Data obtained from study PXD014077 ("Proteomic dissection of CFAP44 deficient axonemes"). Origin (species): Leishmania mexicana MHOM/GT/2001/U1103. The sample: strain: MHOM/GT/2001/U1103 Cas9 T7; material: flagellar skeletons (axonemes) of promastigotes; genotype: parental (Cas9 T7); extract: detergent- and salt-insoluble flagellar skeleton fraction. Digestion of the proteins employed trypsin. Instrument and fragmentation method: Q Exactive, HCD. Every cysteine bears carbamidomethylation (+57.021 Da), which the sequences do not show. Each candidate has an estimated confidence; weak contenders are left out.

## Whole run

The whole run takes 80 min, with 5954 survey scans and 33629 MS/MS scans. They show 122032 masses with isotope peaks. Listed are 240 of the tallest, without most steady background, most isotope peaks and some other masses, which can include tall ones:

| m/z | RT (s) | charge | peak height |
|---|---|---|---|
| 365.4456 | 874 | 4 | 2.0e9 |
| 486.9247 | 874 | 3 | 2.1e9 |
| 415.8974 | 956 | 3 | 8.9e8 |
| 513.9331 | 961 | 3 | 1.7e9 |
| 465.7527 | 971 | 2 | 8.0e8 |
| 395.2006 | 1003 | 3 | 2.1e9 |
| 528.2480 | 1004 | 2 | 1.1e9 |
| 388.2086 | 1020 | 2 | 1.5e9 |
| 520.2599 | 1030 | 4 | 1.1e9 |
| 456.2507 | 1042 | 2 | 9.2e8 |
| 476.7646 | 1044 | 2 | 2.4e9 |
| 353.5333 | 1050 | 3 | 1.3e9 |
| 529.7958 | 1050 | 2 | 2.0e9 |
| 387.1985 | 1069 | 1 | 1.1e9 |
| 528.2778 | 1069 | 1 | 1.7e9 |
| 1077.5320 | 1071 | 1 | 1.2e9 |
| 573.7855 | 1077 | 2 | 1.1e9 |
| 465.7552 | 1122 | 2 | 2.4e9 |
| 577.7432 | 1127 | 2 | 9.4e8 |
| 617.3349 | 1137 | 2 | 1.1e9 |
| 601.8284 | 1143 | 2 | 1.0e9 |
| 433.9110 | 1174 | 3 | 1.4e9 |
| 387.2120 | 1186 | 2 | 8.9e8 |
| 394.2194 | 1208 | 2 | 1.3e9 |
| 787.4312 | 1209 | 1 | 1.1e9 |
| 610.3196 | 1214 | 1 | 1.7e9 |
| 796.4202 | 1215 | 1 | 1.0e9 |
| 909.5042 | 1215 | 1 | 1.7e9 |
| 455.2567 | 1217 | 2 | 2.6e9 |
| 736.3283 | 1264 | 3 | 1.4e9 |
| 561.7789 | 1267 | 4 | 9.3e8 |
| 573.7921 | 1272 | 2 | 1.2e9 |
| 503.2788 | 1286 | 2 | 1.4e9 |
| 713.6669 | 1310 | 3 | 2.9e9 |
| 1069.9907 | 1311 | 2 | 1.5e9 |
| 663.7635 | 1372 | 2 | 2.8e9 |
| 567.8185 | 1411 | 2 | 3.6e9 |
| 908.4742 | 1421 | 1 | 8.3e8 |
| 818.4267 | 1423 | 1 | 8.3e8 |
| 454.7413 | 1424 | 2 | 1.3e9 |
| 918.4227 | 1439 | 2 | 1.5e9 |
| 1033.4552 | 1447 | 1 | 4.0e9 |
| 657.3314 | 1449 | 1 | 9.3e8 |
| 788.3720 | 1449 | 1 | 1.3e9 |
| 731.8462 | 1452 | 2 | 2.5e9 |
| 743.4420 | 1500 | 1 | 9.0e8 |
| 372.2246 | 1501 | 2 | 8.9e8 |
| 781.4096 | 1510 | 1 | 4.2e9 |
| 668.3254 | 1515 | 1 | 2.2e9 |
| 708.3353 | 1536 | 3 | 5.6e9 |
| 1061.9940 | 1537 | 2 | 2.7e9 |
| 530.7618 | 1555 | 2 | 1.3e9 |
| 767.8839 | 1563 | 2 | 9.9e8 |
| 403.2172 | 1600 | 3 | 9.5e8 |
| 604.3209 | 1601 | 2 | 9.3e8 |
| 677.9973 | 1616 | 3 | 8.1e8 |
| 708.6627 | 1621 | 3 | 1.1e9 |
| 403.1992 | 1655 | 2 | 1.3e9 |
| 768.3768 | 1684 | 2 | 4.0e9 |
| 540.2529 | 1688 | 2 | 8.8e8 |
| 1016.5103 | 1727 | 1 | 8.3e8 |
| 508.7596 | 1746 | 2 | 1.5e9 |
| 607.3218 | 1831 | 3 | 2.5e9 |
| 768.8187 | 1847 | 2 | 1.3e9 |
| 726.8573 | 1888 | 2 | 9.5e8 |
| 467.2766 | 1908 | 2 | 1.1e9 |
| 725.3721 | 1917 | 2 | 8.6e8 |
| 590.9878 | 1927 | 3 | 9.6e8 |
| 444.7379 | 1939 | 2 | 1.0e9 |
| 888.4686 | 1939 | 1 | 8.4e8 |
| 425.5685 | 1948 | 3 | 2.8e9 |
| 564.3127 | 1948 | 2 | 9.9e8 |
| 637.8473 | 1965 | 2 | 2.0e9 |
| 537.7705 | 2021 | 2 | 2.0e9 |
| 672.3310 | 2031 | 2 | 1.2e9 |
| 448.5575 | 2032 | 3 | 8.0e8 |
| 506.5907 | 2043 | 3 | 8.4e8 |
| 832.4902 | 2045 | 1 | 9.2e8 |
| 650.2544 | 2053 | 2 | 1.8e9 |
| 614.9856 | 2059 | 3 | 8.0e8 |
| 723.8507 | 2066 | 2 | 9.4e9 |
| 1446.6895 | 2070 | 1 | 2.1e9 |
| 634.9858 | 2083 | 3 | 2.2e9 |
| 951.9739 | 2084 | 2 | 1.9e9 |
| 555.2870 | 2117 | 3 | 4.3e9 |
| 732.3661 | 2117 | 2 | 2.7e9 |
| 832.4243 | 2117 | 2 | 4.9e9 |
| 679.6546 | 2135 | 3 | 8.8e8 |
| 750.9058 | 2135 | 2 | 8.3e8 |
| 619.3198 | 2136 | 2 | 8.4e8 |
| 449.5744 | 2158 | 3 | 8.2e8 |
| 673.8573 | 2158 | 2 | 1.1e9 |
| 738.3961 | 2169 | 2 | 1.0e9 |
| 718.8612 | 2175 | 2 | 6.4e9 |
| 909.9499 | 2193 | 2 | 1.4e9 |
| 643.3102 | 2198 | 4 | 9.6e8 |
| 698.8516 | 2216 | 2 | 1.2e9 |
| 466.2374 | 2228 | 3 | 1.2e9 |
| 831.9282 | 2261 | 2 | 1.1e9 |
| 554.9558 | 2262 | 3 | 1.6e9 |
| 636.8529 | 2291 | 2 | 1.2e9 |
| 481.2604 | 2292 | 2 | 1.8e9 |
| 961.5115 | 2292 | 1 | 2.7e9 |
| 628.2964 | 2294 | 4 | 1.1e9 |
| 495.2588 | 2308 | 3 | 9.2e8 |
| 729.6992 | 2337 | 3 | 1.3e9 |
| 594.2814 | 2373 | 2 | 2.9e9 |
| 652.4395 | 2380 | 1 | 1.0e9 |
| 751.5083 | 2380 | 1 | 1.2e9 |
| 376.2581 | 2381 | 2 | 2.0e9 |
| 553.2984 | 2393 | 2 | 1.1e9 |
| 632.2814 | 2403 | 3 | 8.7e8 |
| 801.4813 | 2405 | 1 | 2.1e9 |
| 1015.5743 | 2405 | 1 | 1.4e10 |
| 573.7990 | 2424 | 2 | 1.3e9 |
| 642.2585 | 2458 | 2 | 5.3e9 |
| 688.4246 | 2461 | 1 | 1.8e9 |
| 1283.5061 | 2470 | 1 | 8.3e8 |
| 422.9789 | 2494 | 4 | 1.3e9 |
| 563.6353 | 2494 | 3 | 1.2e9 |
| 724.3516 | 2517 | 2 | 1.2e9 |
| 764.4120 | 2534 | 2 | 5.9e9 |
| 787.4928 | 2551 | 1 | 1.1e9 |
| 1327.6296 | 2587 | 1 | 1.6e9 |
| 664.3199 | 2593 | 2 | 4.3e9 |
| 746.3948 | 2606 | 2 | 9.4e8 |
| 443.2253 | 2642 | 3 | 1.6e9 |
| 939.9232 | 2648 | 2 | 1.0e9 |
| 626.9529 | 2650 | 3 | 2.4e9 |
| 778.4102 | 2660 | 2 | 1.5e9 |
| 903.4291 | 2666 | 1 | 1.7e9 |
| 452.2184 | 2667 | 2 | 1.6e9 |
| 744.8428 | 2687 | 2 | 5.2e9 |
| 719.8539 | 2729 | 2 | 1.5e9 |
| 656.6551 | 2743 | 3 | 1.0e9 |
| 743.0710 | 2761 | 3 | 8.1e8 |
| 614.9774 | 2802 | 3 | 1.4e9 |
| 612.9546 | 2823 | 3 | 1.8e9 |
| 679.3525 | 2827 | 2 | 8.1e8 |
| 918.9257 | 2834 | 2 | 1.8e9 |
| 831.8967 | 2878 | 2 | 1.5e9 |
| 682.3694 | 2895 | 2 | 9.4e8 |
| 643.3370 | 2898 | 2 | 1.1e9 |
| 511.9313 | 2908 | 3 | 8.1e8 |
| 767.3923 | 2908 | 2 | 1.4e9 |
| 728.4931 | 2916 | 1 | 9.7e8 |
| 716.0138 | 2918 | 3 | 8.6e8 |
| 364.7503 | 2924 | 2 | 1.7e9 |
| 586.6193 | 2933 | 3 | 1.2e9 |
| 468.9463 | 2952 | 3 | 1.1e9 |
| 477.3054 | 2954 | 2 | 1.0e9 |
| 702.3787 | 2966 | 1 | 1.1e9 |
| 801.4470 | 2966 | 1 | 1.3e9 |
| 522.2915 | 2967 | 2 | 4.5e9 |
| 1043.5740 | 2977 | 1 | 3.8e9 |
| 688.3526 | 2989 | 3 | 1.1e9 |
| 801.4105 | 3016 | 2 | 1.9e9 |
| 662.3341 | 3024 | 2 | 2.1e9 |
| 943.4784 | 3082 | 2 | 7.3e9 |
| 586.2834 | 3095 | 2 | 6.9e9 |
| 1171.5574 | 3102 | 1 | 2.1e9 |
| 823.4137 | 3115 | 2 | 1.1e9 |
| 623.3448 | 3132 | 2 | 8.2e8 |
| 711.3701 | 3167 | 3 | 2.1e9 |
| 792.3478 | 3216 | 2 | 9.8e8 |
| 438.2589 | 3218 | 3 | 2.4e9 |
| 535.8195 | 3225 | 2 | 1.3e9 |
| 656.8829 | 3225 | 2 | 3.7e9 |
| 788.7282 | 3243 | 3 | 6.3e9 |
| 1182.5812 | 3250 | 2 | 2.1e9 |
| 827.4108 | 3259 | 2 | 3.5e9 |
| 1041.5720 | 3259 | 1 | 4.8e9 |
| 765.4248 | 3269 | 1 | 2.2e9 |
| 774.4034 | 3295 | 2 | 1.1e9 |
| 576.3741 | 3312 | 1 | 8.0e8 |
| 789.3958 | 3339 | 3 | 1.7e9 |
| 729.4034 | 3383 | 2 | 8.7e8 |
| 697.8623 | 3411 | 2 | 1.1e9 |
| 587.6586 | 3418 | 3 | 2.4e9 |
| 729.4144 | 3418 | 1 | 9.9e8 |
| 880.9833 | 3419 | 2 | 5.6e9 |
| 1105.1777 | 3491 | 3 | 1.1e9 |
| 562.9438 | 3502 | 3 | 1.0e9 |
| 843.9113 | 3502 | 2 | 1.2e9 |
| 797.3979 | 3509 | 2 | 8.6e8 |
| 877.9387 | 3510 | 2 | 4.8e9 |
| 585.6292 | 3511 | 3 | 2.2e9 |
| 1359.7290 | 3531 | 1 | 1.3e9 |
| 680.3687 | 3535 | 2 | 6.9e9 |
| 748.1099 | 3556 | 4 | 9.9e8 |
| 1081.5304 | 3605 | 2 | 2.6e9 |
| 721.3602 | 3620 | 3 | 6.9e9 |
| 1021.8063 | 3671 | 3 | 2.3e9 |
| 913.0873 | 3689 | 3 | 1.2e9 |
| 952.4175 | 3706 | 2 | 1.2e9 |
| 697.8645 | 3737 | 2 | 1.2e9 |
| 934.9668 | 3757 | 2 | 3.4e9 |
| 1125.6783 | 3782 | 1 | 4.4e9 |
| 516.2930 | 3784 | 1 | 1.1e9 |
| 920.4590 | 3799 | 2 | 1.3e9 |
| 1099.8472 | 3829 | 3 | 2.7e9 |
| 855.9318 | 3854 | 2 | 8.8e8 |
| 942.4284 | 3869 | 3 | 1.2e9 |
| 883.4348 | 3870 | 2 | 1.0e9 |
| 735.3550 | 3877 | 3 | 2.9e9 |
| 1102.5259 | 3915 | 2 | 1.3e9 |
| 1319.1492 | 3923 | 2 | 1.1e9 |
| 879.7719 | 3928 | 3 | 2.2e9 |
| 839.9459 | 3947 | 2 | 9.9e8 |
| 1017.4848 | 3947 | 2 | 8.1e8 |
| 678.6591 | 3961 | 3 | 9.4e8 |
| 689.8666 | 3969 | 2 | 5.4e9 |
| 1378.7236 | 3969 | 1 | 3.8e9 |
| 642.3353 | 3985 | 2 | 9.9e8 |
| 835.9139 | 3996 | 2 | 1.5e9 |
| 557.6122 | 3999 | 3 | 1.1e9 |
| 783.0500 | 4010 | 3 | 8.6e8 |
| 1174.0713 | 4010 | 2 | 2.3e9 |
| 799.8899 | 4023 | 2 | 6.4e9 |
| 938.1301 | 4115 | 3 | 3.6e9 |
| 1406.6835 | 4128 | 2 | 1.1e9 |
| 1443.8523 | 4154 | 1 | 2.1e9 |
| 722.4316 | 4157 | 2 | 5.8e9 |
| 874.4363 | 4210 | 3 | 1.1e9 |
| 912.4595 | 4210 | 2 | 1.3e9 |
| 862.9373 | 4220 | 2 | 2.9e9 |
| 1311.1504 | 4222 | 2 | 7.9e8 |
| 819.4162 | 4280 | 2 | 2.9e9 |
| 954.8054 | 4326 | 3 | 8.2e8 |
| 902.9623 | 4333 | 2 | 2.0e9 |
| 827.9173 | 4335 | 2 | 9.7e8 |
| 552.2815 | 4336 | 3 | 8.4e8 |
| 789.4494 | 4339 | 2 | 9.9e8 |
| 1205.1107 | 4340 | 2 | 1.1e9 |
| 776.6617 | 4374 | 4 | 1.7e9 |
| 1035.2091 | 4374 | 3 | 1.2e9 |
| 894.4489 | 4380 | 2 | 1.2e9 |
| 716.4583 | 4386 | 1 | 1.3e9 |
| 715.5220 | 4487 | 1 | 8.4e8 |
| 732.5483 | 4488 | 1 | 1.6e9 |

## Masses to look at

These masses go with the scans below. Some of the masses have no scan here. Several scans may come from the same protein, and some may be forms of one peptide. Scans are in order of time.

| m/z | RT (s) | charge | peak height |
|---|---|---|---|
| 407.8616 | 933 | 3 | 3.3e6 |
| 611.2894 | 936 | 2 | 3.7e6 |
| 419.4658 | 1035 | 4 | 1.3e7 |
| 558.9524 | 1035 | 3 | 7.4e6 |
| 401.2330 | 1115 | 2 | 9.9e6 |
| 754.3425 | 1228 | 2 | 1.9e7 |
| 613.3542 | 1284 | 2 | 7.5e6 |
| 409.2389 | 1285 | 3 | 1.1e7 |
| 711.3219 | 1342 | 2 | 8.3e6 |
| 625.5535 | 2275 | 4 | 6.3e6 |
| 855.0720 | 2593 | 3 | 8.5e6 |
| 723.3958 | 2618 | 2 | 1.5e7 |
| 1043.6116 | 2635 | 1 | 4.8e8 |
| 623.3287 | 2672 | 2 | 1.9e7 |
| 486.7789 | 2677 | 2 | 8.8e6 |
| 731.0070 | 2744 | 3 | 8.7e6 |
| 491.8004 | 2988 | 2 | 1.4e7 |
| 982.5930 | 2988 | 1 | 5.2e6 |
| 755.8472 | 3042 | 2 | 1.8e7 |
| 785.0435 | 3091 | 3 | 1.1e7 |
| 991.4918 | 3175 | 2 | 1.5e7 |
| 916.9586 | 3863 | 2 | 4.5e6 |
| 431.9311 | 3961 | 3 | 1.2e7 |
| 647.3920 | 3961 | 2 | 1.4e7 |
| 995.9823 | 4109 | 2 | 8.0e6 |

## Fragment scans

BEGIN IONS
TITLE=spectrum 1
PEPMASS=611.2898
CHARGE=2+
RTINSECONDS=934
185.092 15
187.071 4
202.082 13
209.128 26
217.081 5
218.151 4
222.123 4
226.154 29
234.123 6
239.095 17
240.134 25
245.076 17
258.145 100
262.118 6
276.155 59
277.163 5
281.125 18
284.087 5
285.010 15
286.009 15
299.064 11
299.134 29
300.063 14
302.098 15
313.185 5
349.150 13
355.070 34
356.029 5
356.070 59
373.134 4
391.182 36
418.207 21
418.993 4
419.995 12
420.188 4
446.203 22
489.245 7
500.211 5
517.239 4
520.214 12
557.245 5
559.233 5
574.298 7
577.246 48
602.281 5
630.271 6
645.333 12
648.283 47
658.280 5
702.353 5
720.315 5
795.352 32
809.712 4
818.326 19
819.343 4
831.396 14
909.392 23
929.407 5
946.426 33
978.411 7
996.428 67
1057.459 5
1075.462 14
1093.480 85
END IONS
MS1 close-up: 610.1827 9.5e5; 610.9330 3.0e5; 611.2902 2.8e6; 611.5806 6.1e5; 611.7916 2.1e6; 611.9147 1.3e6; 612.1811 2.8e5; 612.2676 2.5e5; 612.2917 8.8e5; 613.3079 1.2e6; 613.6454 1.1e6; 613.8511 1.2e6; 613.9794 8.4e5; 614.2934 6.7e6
Assignment: KPSNFAGEDEK
How sure: very high
Protein: P-type Cu(+) transporter (LMXM_17_0600, E9AR29)
Annotated peaks: PS internal (185.092); GE internal (187.071); SN internal (202.082); b2-NH3 (209.128); ED-CO internal (217.081); b2 (226.154); NF-CO internal (234.123); ED internal (245.076); y2-H2O (258.145); NF internal (262.118); y2 (276.155); PSN-H2O internal (281.125); GED-H2O internal (284.087); PSN internal (299.134); GED internal (302.098); b3 (313.185); SNF internal (349.150); AGED internal (373.134); y3 (391.182); SNFA internal (420.188); PSNF internal (446.203); PSNFA internal (517.239); y5-H2O (559.233); b5 (574.298); y5 (577.246); parent-H2O++ (602.281); y6-H2O (630.271); b6 (645.333); y6 (648.283); b7 (702.353); y7 (795.352); b8 (831.396); y8 (909.392); b9-NH3 (929.407); b9 (946.426); y9-H2O (978.411); y9 (996.428); b10-H2O (1057.459); b10 (1075.462); y10 (1093.480)

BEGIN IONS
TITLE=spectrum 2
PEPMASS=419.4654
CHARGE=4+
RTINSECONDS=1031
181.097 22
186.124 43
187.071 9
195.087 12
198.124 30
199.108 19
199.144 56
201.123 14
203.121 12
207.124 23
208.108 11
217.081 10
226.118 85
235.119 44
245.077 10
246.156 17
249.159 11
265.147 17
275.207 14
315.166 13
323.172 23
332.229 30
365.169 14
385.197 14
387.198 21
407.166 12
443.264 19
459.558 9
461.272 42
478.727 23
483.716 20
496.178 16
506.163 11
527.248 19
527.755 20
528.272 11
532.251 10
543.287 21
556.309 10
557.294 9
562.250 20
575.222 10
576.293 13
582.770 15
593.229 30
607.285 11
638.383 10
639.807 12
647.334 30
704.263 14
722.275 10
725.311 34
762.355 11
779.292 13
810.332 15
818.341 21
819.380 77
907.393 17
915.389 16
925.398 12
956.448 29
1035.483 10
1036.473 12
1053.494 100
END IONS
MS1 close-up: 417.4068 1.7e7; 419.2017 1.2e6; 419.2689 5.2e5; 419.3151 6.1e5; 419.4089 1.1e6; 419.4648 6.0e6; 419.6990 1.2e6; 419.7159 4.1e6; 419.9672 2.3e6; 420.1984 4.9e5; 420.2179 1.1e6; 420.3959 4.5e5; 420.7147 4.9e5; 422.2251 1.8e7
Assignment: VVTPPQPHGDADEGKK
How sure: very high
Protein: Elongation initiation factor 2 alpha subunit,putative (LMXM_03_0980, E9AJY2)
Annotated peaks: b2 (199.144); y2 (275.207); y6-H2O++ (315.166); PPQ internal (323.172); y3 (332.229); PHGD internal (407.166); y4-H2O (443.264); y4 (461.272); y9++ (478.727); y10++ (527.248); y10++ isotope (527.755); y5 (576.293); y11-NH3++ (582.770); PHGDAD internal (593.229); y12++ (639.807); y6 (647.334); y7 (762.355); y8 (819.380); y9 (956.448); y10-H2O (1035.483); y10-NH3 (1036.473); y10 (1053.494)

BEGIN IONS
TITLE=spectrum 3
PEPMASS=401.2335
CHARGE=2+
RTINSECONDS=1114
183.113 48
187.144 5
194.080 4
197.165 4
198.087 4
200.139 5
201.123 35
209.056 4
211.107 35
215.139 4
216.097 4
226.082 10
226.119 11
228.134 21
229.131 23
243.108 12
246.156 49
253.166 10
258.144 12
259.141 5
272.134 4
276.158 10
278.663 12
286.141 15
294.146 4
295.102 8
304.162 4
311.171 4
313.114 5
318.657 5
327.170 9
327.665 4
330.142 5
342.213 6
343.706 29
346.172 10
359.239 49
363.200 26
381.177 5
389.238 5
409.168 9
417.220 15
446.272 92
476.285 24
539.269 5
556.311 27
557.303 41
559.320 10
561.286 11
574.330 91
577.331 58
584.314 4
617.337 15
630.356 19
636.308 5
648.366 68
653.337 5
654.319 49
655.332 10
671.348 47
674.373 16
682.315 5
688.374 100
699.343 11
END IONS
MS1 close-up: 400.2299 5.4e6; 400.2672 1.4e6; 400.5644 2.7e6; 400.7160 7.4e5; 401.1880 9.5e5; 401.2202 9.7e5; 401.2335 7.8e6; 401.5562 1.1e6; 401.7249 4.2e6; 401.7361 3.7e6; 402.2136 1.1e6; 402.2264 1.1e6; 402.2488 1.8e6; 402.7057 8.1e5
Assignment: LNQSLAR
How sure: very high
Protein: Elongation initiation factor 2 alpha subunit,putative (LMXM_03_0980, E9AJY2)
Annotated peaks: SL-H2O internal (183.113); QS-H2O internal (198.087); a2 (200.139); SL internal (201.123); b2-NH3 (211.107); QS internal (216.097); b2 (228.134); y2-NH3 (229.131); NQ internal (243.108); y2 (246.156); y5-H2O++ (278.663); NQS internal (330.142); y3-NH3 (342.213); y3 (359.239); y4 (446.272); b5 (556.311); y5-NH3 (557.303); y5 (574.330); y6-NH3 (671.348); y6 (688.374)

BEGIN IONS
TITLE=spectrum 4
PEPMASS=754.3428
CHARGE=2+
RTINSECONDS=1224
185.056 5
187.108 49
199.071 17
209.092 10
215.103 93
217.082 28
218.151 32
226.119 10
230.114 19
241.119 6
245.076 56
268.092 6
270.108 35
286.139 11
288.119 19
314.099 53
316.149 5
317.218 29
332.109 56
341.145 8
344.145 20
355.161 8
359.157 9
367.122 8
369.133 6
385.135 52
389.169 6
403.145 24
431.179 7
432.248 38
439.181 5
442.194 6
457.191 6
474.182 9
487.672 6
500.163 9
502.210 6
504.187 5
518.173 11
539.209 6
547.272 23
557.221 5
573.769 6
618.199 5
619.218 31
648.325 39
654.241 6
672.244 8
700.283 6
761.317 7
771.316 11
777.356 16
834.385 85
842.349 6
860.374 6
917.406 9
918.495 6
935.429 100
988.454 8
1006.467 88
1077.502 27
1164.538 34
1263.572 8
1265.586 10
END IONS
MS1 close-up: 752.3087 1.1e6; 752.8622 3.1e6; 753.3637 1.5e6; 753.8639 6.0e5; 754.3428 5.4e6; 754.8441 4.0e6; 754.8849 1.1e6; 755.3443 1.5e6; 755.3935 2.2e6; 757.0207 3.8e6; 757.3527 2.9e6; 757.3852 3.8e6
Assignment: VDESAATGETDDVAK
How sure: very high
Protein: P-type Cu(+) transporter (LMXM_17_0600, E9AR29)
Annotated peaks: a2 (187.108); ES-H2O internal (199.071); b2 (215.103); ES internal (217.082); y2 (218.151); SAA internal (230.114); DE internal (245.076); ESA-H2O internal (270.108); DVA internal (286.139); ESA internal (288.119); DES-H2O internal (314.099); a3 (316.149); y3 (317.218); DES internal (332.109); b3 (344.145); ESAA internal (359.157); TGET internal (389.169); DESA internal (403.145); b4 (431.179); y4 (432.248); b5 (502.210); y5 (547.272); y12-H2O++ (573.769); y6 (648.325); y7 (777.356); y8 (834.385); b9-H2O (842.349); b9 (860.374); y9-H2O (917.406); y9 (935.429); y10-H2O (988.454); y10 (1006.467); y11 (1077.502); y12 (1164.538)

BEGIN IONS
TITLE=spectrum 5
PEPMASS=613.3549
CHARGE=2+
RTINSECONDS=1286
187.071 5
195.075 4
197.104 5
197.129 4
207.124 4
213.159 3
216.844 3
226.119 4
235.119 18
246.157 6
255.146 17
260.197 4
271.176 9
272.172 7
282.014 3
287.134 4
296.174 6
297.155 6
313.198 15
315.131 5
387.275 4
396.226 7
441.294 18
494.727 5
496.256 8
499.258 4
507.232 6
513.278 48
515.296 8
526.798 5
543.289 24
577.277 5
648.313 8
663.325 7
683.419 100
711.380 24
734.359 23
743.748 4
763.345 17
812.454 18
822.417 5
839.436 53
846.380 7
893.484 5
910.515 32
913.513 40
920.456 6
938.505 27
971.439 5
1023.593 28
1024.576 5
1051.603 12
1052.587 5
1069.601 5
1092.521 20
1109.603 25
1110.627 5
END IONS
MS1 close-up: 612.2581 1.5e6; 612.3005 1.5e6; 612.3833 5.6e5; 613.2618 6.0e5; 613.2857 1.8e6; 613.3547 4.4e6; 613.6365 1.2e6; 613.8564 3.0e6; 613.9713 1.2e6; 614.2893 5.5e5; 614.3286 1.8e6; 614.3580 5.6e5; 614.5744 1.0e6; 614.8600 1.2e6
Assignment: VGRTEPAQVIR
How sure: very high
Protein: Elongation initiation factor 2 alpha subunit,putative (LMXM_03_0980, E9AJY2)
Annotated peaks: VI internal (213.159); y2-NH3 (271.176); b3-NH3 (296.174); PAQ internal (297.155); b3 (313.198); y3 (387.275); PAQV internal (396.226); a5 (515.296); y9-NH3++ (526.798); b5 (543.289); y6 (683.419); b7 (711.380); y7 (812.454); b8-NH3 (822.417); b8 (839.436); a9 (910.515); y8 (913.513); b9 (938.505); y9-NH3 (1052.587); y9 (1069.601); y10-NH3 (1109.603)

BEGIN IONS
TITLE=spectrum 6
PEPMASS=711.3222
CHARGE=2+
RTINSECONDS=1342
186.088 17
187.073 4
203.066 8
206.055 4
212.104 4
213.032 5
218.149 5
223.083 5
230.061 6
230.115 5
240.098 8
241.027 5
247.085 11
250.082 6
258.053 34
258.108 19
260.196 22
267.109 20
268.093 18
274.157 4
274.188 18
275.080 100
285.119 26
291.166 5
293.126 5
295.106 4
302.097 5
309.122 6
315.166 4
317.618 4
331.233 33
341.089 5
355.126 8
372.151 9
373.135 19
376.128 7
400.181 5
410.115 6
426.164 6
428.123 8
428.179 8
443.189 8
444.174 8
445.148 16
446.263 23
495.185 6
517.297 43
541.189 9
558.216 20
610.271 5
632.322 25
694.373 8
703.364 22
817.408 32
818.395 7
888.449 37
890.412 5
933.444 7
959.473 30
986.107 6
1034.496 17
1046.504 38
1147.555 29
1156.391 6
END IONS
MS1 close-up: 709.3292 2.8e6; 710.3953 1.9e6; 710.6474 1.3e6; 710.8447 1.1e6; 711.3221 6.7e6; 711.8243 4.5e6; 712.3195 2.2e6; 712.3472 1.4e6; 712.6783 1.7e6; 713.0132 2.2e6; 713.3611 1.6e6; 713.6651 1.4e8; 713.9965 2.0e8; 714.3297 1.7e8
Assignment: NCTSAANADADALK
How sure: very high
Protein: Uncharacterized protein (LMXM_12_0700, E9ANZ7)
Annotated peaks: AN internal (186.088); AD internal (187.073); SAA-H2O internal (212.104); SAA internal (230.115); a2 (247.085); b2-NH3 (258.053); ADA internal (258.108); y2 (260.196); b2 (275.080); DAD internal (302.097); y3 (331.233); ANAD internal (372.151); ADAD internal (373.135); b3 (376.128); b4-H2O (445.148); y4 (446.263); y5 (517.297); y6 (632.322); y7 (703.364); y8 (817.408); y9 (888.449); y10 (959.473); y11 (1046.504); y12 (1147.555)

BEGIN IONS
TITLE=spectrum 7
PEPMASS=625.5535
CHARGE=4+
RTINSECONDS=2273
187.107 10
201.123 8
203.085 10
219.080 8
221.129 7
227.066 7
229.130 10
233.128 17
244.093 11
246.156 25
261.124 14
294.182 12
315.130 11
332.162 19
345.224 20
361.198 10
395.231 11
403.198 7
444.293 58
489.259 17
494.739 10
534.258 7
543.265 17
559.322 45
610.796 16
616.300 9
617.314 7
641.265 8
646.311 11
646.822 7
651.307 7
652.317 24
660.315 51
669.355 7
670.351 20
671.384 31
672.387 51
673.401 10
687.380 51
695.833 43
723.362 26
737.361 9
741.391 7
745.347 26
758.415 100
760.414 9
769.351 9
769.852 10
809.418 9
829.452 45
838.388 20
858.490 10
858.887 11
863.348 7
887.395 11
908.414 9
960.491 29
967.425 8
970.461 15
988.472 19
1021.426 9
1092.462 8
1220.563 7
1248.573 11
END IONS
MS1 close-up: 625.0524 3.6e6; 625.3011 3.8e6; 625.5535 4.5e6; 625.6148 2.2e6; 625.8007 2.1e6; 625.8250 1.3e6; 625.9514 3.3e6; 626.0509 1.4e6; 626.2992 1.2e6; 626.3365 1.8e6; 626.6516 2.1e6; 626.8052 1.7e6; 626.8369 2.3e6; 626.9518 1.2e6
Assignment: not identified

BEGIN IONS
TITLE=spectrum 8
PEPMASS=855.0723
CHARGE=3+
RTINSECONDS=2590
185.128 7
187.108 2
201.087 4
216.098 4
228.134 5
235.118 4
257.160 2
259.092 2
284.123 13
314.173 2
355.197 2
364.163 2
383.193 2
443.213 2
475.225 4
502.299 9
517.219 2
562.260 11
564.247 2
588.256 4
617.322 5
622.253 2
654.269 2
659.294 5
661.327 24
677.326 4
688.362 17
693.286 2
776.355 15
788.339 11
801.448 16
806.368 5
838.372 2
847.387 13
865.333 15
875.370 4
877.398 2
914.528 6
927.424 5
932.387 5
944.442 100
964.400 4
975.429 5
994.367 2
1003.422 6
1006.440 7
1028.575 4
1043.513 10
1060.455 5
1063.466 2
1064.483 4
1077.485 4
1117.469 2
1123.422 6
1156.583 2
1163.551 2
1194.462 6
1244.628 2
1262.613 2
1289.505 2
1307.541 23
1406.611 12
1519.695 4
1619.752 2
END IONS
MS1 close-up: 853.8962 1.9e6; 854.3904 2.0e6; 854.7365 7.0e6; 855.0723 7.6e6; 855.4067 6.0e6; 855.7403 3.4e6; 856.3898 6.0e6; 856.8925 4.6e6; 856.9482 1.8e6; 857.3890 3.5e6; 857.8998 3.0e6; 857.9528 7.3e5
Assignment: LAEEPHEAEGEDVLVPADVSGQDR picked at isotope +1
How sure: very high
Protein: Cleavage and polyadenylation specificity factor,putative (LMXM_33_3430, E9B5D2)
Annotated peaks: b2 (185.128); VS internal (187.108); AE internal (201.087); PH internal (235.118); EE internal (259.092); PAD internal (284.123); b3 (314.173); EPH internal (364.163); VPAD internal (383.193); b4 (443.213); y4 (475.225); y5 (562.260); b12++ (654.269); y6 (661.327); b6 (677.326); y7 (776.355); b7 (806.368); y8 (847.387); b8 (877.398); y9-NH3 (927.424); y9 (944.442); b9 (1006.440); y10 (1043.513); b10 (1063.466); y11 (1156.583); b12 (1307.541); b13 (1406.611); b14 (1519.695)

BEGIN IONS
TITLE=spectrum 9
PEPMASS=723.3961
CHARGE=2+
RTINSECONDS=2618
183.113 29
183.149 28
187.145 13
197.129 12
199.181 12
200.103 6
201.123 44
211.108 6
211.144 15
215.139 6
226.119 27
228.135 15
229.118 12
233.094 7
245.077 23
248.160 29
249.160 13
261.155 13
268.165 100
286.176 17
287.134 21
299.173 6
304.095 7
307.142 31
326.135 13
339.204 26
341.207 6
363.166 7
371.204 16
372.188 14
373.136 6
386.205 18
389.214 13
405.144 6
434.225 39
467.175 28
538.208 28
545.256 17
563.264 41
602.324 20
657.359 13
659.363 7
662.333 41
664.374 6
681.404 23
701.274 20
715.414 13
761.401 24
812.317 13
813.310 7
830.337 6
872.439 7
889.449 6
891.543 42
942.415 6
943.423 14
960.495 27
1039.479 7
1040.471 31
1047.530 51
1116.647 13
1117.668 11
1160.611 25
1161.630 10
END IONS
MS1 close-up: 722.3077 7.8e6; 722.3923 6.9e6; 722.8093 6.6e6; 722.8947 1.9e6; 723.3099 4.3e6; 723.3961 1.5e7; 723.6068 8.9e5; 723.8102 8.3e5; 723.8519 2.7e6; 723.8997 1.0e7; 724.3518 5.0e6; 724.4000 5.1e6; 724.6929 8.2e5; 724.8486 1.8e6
Assignment: ATILSAQVVEGETK
How sure: very high
Protein: Elongation initiation factor 2 alpha subunit,putative (LMXM_03_0980, E9AJY2)
Annotated peaks: y2 (248.160); b3-H2O (268.165); b3 (286.176); SAQ internal (287.134); AQV internal (299.173); SAQV internal (386.205); y4 (434.225); y5-H2O (545.256); y5 (563.264); y6 (662.333); y7 (761.401); y8-NH3 (872.439); y8 (889.449); y9 (960.495); y10 (1047.530); y11 (1160.611)

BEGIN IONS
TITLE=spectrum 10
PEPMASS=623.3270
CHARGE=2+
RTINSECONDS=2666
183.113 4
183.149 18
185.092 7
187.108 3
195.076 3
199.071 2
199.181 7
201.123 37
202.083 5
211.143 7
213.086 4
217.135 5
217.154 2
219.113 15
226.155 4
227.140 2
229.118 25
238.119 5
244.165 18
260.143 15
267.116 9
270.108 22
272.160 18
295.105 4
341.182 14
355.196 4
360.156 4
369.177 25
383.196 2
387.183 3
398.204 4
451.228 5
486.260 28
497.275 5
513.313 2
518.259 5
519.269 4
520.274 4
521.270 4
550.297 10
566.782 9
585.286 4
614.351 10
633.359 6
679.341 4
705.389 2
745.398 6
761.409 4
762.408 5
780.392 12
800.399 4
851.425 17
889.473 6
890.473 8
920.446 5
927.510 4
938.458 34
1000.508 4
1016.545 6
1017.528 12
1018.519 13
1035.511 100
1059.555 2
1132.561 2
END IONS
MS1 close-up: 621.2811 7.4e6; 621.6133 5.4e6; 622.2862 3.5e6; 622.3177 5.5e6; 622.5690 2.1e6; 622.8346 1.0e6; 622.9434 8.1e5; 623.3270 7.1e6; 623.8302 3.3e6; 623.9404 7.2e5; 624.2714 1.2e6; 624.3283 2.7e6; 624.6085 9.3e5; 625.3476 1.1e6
Assignment: LPPSATEVFER
How sure: very high
Protein: Fatty acyl-CoA reductase (LMXM_24_1640, E9AX09)
Annotated peaks: a2 (183.149); b2 (211.143); y3 (451.228); y9++ (518.259); y4 (550.297); y10++ (566.782); PSATEV internal (585.286); y5 (679.341); y6 (780.392); y7 (851.425); y8-H2O (920.446); y8 (938.458); y9 (1035.511); y10 (1132.561)

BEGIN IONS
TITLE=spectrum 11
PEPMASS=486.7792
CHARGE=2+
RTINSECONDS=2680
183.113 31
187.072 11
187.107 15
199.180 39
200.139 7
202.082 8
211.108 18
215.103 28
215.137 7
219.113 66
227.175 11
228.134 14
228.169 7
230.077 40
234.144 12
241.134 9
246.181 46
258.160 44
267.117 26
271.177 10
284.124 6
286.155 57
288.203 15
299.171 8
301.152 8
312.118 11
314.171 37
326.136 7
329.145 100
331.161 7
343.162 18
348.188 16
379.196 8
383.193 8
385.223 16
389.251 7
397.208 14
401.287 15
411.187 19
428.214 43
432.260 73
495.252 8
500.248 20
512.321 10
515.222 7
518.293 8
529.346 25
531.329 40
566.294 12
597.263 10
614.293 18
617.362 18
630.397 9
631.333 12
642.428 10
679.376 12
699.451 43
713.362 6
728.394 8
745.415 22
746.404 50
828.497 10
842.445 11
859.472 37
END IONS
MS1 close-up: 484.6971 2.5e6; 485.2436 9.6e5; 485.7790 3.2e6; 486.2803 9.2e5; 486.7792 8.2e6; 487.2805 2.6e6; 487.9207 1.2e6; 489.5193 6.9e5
Assignment: INDVVWVK
How sure: very high
Protein: Elongation initiation factor 2 alpha subunit,putative (LMXM_03_0980, E9AJY2)
Annotated peaks: a2 (200.139); b2-NH3 (211.108); b2 (228.134); y2-H2O (228.169); y2 (246.181); DVV internal (314.171); b3-NH3 (326.136); NDV internal (329.145); b3 (343.162); VVW internal (385.223); NDVV internal (428.214); y3 (432.260); DVVW internal (500.248); y4 (531.329); y5 (630.397); y6-NH3 (728.394); y7-NH3 (842.445); y7 (859.472)

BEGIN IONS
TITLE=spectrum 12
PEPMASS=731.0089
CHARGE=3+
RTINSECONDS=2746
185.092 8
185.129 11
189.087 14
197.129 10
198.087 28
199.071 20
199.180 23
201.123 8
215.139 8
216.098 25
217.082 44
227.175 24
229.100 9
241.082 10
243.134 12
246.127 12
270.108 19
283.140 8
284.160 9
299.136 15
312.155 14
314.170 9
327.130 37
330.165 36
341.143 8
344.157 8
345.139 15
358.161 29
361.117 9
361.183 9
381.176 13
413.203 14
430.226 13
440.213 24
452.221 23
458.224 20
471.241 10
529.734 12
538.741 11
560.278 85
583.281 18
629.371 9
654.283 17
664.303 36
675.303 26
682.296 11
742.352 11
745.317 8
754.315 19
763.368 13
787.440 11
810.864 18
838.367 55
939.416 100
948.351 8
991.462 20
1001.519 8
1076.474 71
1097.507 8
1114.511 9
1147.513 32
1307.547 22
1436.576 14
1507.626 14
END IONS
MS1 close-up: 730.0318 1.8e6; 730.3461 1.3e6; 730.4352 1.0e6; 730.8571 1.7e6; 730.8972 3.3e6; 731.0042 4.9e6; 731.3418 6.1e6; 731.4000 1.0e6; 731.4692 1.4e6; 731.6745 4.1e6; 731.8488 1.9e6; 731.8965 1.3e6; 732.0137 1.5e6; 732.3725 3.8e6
Assignment: GASELILAECAHTYDAQGER
How sure: very high
Protein: P-type Cu(+) transporter (LMXM_17_0600, E9AR29)
Annotated peaks: LA internal (185.129); SE-CO internal (189.087); b3-H2O (198.087); SE-H2O internal (199.071); LI-CO internal (199.180); EL-CO internal (215.139); b3 (216.098); SE internal (217.082); LI internal (227.175); EL internal (243.134); SEL-H2O internal (312.155); LAE internal (314.170); b4-H2O (327.130); SEL internal (330.165); y3-NH3 (344.157); b4 (345.139); AEC internal (361.117); y3 (361.183); a5 (430.226); b5-H2O (440.213); b5 (458.224); y9-H2O++ (529.734); y9++ (538.741); y5 (560.278); y6 (675.303); y13-H2O++ (745.317); y13++ (754.315); y14++ (810.864); y7 (838.367); y8 (939.416); y9 (1076.474); y10 (1147.513); y11 (1307.547); y12 (1436.576); y13 (1507.626)

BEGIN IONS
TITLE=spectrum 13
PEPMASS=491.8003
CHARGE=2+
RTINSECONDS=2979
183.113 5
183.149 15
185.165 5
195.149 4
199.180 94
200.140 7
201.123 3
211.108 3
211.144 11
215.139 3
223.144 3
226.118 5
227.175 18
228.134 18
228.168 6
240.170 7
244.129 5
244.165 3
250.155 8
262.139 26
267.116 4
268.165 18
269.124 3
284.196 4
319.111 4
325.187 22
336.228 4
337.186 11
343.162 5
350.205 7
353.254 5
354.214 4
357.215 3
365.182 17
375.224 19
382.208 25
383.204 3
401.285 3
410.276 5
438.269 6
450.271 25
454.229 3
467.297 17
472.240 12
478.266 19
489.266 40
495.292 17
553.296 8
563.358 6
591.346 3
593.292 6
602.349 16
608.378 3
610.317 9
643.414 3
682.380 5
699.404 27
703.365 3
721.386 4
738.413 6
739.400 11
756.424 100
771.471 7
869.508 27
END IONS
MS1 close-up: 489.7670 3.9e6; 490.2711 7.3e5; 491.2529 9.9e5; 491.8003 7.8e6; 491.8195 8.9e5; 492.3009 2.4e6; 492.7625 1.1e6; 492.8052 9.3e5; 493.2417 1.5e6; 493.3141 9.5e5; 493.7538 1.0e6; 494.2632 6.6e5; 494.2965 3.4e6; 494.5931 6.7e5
Assignment: ILGPLNLDK
How sure: very high
Protein: Elongation initiation factor 2 alpha subunit,putative (LMXM_03_0980, E9AJY2)
Annotated peaks: PL-CO internal (183.149); a2 (199.180); LN-CO internal (200.140); PL internal (211.144); b2 (227.175); LN internal (228.134); y2-H2O (244.129); y2 (262.139); LGP internal (268.165); b3 (284.196); PLN internal (325.187); NLD internal (343.162); y6++ (350.205); y3-H2O (357.215); y3 (375.224); GPLN internal (382.208); PLNL internal (438.269); y4-NH3 (472.240); y4 (489.266); PLNLD internal (553.296); b6-NH3 (591.346); y5 (602.349); b6 (608.378); y6-NH3 (682.380); y6 (699.404); y7-H2O (738.413); y7-NH3 (739.400); y7 (756.424); y8 (869.508)

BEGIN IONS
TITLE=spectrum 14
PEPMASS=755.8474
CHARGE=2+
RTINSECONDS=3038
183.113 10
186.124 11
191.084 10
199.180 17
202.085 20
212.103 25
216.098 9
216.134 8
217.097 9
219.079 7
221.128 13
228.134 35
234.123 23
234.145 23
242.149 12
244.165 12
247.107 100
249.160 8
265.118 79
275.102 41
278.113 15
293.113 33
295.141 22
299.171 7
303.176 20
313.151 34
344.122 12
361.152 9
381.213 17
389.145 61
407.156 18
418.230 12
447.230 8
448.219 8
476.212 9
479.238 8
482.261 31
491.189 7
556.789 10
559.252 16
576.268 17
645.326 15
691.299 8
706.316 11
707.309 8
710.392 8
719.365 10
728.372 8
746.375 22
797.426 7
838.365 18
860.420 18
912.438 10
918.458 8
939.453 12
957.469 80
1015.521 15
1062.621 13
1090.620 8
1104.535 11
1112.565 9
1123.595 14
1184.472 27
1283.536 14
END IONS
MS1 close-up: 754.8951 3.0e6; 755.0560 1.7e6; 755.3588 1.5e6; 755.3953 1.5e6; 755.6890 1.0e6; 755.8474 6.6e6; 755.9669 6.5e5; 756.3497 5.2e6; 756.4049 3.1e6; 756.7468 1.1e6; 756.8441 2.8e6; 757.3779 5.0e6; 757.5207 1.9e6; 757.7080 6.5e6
Assignment: EYNFPNTYTFSK
How sure: very high
Protein: Fatty acyl-CoA reductase (LMXM_24_1640, E9AX09)
Annotated peaks: PN internal (212.103); NT internal (216.098); y2-H2O (216.134); y2 (234.145); a2 (265.118); b2-H2O (275.102); YN internal (278.113); b2 (293.113); PNT-H2O internal (295.141); PNT internal (313.151); y3 (381.213); b3-H2O (389.145); b3 (407.156); PNTY internal (476.212); y8++ (479.238); y4 (482.261); y5 (645.326); y6 (746.375); y7 (860.420); y8-H2O (939.453); y8 (957.469); y9 (1104.535)
Apparently also in the isolation window: M(+15.99)AIELDRPLVPPAQTVTDGAR, 3+, precursor 756.07. Ions: b2 (219.079); y3 (303.176); y7 (719.365); y9 (918.458); y10 (1015.521); y11 (1112.565)

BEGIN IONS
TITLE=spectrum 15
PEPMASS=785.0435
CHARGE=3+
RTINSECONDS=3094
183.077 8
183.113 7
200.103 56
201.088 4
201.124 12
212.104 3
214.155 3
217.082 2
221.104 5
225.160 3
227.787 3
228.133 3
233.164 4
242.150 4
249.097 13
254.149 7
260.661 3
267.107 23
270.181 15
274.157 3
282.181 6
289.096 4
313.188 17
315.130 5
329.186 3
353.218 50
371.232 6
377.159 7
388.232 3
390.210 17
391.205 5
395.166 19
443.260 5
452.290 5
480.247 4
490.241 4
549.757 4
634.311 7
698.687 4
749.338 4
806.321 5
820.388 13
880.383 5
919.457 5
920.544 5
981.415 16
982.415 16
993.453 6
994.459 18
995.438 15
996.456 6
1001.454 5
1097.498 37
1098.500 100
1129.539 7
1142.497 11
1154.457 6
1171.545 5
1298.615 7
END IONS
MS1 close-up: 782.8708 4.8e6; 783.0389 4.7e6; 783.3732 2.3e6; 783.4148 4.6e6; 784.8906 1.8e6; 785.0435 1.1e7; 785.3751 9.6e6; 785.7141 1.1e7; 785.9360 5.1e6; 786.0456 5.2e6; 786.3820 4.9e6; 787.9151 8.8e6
Assignment: unidentified

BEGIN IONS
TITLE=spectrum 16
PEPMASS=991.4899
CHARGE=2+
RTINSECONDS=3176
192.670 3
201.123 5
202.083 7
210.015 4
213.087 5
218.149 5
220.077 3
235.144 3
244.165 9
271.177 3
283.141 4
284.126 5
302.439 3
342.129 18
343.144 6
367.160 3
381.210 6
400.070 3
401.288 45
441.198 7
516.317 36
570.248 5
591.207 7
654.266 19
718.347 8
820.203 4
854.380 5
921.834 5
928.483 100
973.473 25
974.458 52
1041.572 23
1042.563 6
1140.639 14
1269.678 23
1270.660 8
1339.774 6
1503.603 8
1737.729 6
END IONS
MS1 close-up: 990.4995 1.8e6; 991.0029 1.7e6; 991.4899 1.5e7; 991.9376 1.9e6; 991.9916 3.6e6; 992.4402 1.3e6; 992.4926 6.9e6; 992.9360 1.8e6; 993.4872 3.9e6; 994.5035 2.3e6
Assignment: SNAPDEVEVLPIGSGGEVGR
How sure: high
Protein: Cleavage and polyadenylation specificity factor,putative (LMXM_33_3430, E9B5D2)
Annotated peaks: b2 (202.083); NAP internal (283.141); APD internal (284.126); PDE internal (342.129); PDEV internal (441.198); y8 (718.347); y10 (928.483); y11 (1041.572); y12 (1140.639); y13 (1269.678)

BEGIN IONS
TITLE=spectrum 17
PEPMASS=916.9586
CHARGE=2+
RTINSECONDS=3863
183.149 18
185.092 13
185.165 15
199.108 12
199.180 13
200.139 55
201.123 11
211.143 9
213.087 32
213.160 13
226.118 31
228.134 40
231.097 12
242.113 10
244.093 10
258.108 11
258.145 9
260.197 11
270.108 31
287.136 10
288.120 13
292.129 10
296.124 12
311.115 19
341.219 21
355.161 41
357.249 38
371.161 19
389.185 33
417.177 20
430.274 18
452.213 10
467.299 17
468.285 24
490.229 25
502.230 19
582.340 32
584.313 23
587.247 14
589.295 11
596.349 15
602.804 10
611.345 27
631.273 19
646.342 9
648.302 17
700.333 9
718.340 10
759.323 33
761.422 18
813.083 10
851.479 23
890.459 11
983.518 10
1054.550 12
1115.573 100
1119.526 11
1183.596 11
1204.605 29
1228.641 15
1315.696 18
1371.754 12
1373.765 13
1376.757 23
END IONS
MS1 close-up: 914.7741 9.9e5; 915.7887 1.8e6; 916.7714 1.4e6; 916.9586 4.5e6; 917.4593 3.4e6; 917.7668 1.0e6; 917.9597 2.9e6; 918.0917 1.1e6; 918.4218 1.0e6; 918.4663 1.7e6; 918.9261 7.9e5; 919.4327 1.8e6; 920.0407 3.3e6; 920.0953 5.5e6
Assignment: TPDGFSLPQEFEQPLK
How sure: very high
Protein: ATP-dependent RNA helicase (LMXM_36_3000, E9AT78)
Annotated peaks: b2 (199.108); y2 (260.197); PDG internal (270.108); GFS internal (292.129); b3-H2O (296.124); PQE internal (355.161); y3 (357.249); b4 (371.161); PDGF internal (417.177); y4-H2O (467.299); y4-NH3 (468.285); PQEF internal (502.230); b6-H2O (587.247); PQEFE internal (631.273); b7-H2O (700.333); b7 (718.340); y6 (761.422); y7 (890.459); y9 (1115.573); y11 (1315.696)

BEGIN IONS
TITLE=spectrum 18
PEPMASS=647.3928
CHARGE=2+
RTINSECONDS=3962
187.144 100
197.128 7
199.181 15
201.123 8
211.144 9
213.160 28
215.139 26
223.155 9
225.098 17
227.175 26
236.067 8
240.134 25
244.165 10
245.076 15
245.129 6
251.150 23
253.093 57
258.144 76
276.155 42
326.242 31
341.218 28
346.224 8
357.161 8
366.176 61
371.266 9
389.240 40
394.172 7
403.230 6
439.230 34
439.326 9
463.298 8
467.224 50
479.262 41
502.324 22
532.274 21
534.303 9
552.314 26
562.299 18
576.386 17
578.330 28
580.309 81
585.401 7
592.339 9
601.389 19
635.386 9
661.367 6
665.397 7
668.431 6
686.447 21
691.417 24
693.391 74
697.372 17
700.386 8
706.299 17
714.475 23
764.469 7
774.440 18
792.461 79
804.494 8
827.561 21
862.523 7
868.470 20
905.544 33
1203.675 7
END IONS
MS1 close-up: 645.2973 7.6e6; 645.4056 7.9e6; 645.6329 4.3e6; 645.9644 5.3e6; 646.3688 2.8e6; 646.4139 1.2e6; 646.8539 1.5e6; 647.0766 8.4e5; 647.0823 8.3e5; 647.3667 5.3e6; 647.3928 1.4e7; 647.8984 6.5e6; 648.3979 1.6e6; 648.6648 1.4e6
Assignment: TLDHLLVLLEK
How sure: very high
Protein: Elongation initiation factor 2 alpha subunit,putative (LMXM_03_0980, E9AJY2)
Annotated peaks: a2 (187.144); b2-H2O (197.128); LL-CO internal (199.181); LV internal (213.160); b2 (215.139); HL-CO internal (223.155); DH-CO internal (225.098); LL internal (227.175); HL internal (251.150); DH internal (253.093); y2-H2O (258.144); y2 (276.155); LLV internal (326.242); LDH internal (366.176); y3 (389.240); a4 (439.230); LLVL internal (439.326); b4 (467.224); LDHL internal (479.262); y4 (502.324); a5 (552.314); b5-H2O (562.299); b5 (580.309); y5 (601.389); a6 (665.397); b6 (693.391); y6 (714.475); a7 (764.469); b7 (792.461); y7 (827.561); b8 (905.544)

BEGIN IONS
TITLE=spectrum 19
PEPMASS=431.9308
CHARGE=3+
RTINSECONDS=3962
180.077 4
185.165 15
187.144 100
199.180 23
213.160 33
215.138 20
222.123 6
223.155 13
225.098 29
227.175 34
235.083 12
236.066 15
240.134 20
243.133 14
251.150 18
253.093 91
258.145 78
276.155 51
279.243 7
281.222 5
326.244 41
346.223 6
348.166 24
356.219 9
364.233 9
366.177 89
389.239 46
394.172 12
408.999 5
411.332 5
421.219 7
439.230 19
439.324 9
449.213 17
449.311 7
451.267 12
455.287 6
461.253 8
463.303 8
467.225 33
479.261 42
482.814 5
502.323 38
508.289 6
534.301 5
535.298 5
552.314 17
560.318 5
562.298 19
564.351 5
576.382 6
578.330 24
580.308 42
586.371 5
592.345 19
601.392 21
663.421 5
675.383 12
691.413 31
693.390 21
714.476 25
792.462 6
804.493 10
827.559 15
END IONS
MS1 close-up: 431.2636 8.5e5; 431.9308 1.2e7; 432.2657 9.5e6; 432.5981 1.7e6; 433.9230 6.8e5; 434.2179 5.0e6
Same neutral mass as scan 18, in a different charge state and at about the same time. Shared peaks include that scan's b6, b7, y2, y3, y4, y5, y6 and y7.
Assignment: TLDHLLVLLEK
How sure: very high
Protein: Elongation initiation factor 2 alpha subunit,putative (LMXM_03_0980, E9AJY2)
Annotated peaks: LV-CO internal (185.165); a2 (187.144); LL-CO internal (199.180); LV internal (213.160); b2 (215.138); HL-CO internal (223.155); DH-CO internal (225.098); LL internal (227.175); LE internal (243.133); HL internal (251.150); DH internal (253.093); y2-H2O (258.145); y2 (276.155); LLV internal (326.244); LLE internal (356.219); HLL internal (364.233); LDH internal (366.177); y3 (389.239); a4 (439.230); LLVL internal (439.324); b4-H2O (449.213); VLLE internal (455.287); HLLV internal (463.303); b4 (467.225); LDHL internal (479.261); y8++ (482.814); y4 (502.323); a5 (552.314); b5-H2O (562.298); b5 (580.308); y5 (601.392); b6-H2O (675.383); b6 (693.390); y6 (714.476); b7 (792.462); y7 (827.559)

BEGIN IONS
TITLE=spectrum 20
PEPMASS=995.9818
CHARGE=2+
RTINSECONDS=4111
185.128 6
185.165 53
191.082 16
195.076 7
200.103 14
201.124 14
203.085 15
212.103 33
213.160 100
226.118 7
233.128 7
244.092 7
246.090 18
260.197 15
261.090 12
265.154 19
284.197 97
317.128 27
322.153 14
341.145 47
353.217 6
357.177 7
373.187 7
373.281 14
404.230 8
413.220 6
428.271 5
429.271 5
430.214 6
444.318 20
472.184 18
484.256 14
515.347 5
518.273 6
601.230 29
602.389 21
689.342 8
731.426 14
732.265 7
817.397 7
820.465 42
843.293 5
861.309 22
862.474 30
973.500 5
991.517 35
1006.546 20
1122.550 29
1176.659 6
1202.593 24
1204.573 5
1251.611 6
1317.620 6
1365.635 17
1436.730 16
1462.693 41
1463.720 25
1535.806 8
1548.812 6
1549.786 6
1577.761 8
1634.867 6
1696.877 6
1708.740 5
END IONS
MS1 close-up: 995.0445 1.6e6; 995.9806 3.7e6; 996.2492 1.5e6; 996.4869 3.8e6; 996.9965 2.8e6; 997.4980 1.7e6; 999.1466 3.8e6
Assignment: VLAMNPNEMEMESAALLK
How sure: high
Protein: Fatty acyl-CoA reductase (LMXM_24_1640, E9AX09)
Annotated peaks: LA internal (185.128); a2 (185.165); AM internal (203.085); NP internal (212.103); b2 (213.160); NE internal (244.092); MN internal (246.090); y2 (260.197); EM internal (261.090); b3 (284.197); AMN internal (317.128); PNE internal (341.145); y3 (373.281); LAMN internal (430.214); y4 (444.318); PNEM internal (472.184); y5 (515.347); PNEME internal (601.230); y6 (602.389); y7 (731.426); PNEMEM internal (732.265); y8 (862.474); y9-H2O (973.500); y9 (991.517); y10 (1122.550); y11 (1251.611); y12 (1365.635); y13 (1462.693)

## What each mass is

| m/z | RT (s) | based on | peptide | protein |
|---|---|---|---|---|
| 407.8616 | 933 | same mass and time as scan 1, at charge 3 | KPSNFAGEDEK | P-type Cu(+) transporter (E9AR29) |
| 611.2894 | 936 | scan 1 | KPSNFAGEDEK | P-type Cu(+) transporter (E9AR29) |
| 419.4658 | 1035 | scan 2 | VVTPPQPHGDADEGKK | Elongation initiation factor 2 alpha subunit,putative (E9AJY2) |
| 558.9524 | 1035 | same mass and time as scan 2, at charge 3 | VVTPPQPHGDADEGKK | Elongation initiation factor 2 alpha subunit,putative (E9AJY2) |
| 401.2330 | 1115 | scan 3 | LNQSLAR | Elongation initiation factor 2 alpha subunit,putative (E9AJY2) |
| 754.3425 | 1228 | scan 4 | VDESAATGETDDVAK | P-type Cu(+) transporter (E9AR29) |
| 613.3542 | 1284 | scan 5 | VGRTEPAQVIR | Elongation initiation factor 2 alpha subunit,putative (E9AJY2) |
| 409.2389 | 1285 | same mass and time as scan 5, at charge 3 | VGRTEPAQVIR | Elongation initiation factor 2 alpha subunit,putative (E9AJY2) |
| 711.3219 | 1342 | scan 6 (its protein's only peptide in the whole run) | NCTSAANADADALK | Uncharacterized protein (E9ANZ7) (rests on one peptide) |
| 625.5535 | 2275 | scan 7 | unassigned | - |
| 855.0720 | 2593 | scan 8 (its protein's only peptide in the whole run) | LAEEPHEAEGEDVLVPADVSGQDR picked at isotope +1 | Cleavage and polyadenylation specificity factor,putative (E9B5D2) (rests on one peptide) |
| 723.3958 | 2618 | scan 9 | ATILSAQVVEGETK | Elongation initiation factor 2 alpha subunit,putative (E9AJY2) |
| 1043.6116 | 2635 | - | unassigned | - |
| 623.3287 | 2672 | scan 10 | LPPSATEVFER | Fatty acyl-CoA reductase (E9AX09) |
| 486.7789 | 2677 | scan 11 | INDVVWVK | Elongation initiation factor 2 alpha subunit,putative (E9AJY2) |
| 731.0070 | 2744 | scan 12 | GASELILAECAHTYDAQGER | P-type Cu(+) transporter (E9AR29) |
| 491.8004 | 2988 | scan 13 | ILGPLNLDK | Elongation initiation factor 2 alpha subunit,putative (E9AJY2) |
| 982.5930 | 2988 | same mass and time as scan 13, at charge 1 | ILGPLNLDK | Elongation initiation factor 2 alpha subunit,putative (E9AJY2) |
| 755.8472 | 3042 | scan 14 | EYNFPNTYTFSK | Fatty acyl-CoA reductase (E9AX09) |
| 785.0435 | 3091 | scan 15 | unassigned | - |
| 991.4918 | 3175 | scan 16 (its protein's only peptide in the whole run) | SNAPDEVEVLPIGSGGEVGR | Cleavage and polyadenylation specificity factor,putative (E9B5D2) (rests on one peptide) |
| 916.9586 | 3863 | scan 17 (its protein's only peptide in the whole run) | TPDGFSLPQEFEQPLK | ATP-dependent RNA helicase (E9AT78) (rests on one peptide) |
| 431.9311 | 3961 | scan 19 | TLDHLLVLLEK | Elongation initiation factor 2 alpha subunit,putative (E9AJY2) |
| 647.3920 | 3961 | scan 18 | TLDHLLVLLEK | Elongation initiation factor 2 alpha subunit,putative (E9AJY2) |
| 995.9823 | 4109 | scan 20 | VLAMNPNEMEMESAALLK | Fatty acyl-CoA reductase (E9AX09) |

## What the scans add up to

- Scans 1, 4 and 12: 3 peptides of P-type Cu(+) transporter (LMXM_17_0600, E9AR29). These scans cover residues 233-247, 429-439 and 603-622 of its 1135 residues.
- Scans 2, 3, 5, 9, 11, 13, 18 and 19: 7 peptides of Elongation initiation factor 2 alpha subunit,putative (LMXM_03_0980, E9AJY2). These scans cover residues 38-44, 61-85, 130-137, 179-189, 273-281 and 385-400 of its 413 residues.
- Scans 8 and 16: 2 peptides of Cleavage and polyadenylation specificity factor,putative (LMXM_33_3430, E9B5D2). These scans cover residues 20-39 and 633-656 of its 756 residues.
- Scans 10, 14 and 20: 3 peptides of Fatty acyl-CoA reductase (LMXM_24_1640, E9AX09). These scans cover residues 198-227 and 565-575 of its 579 residues.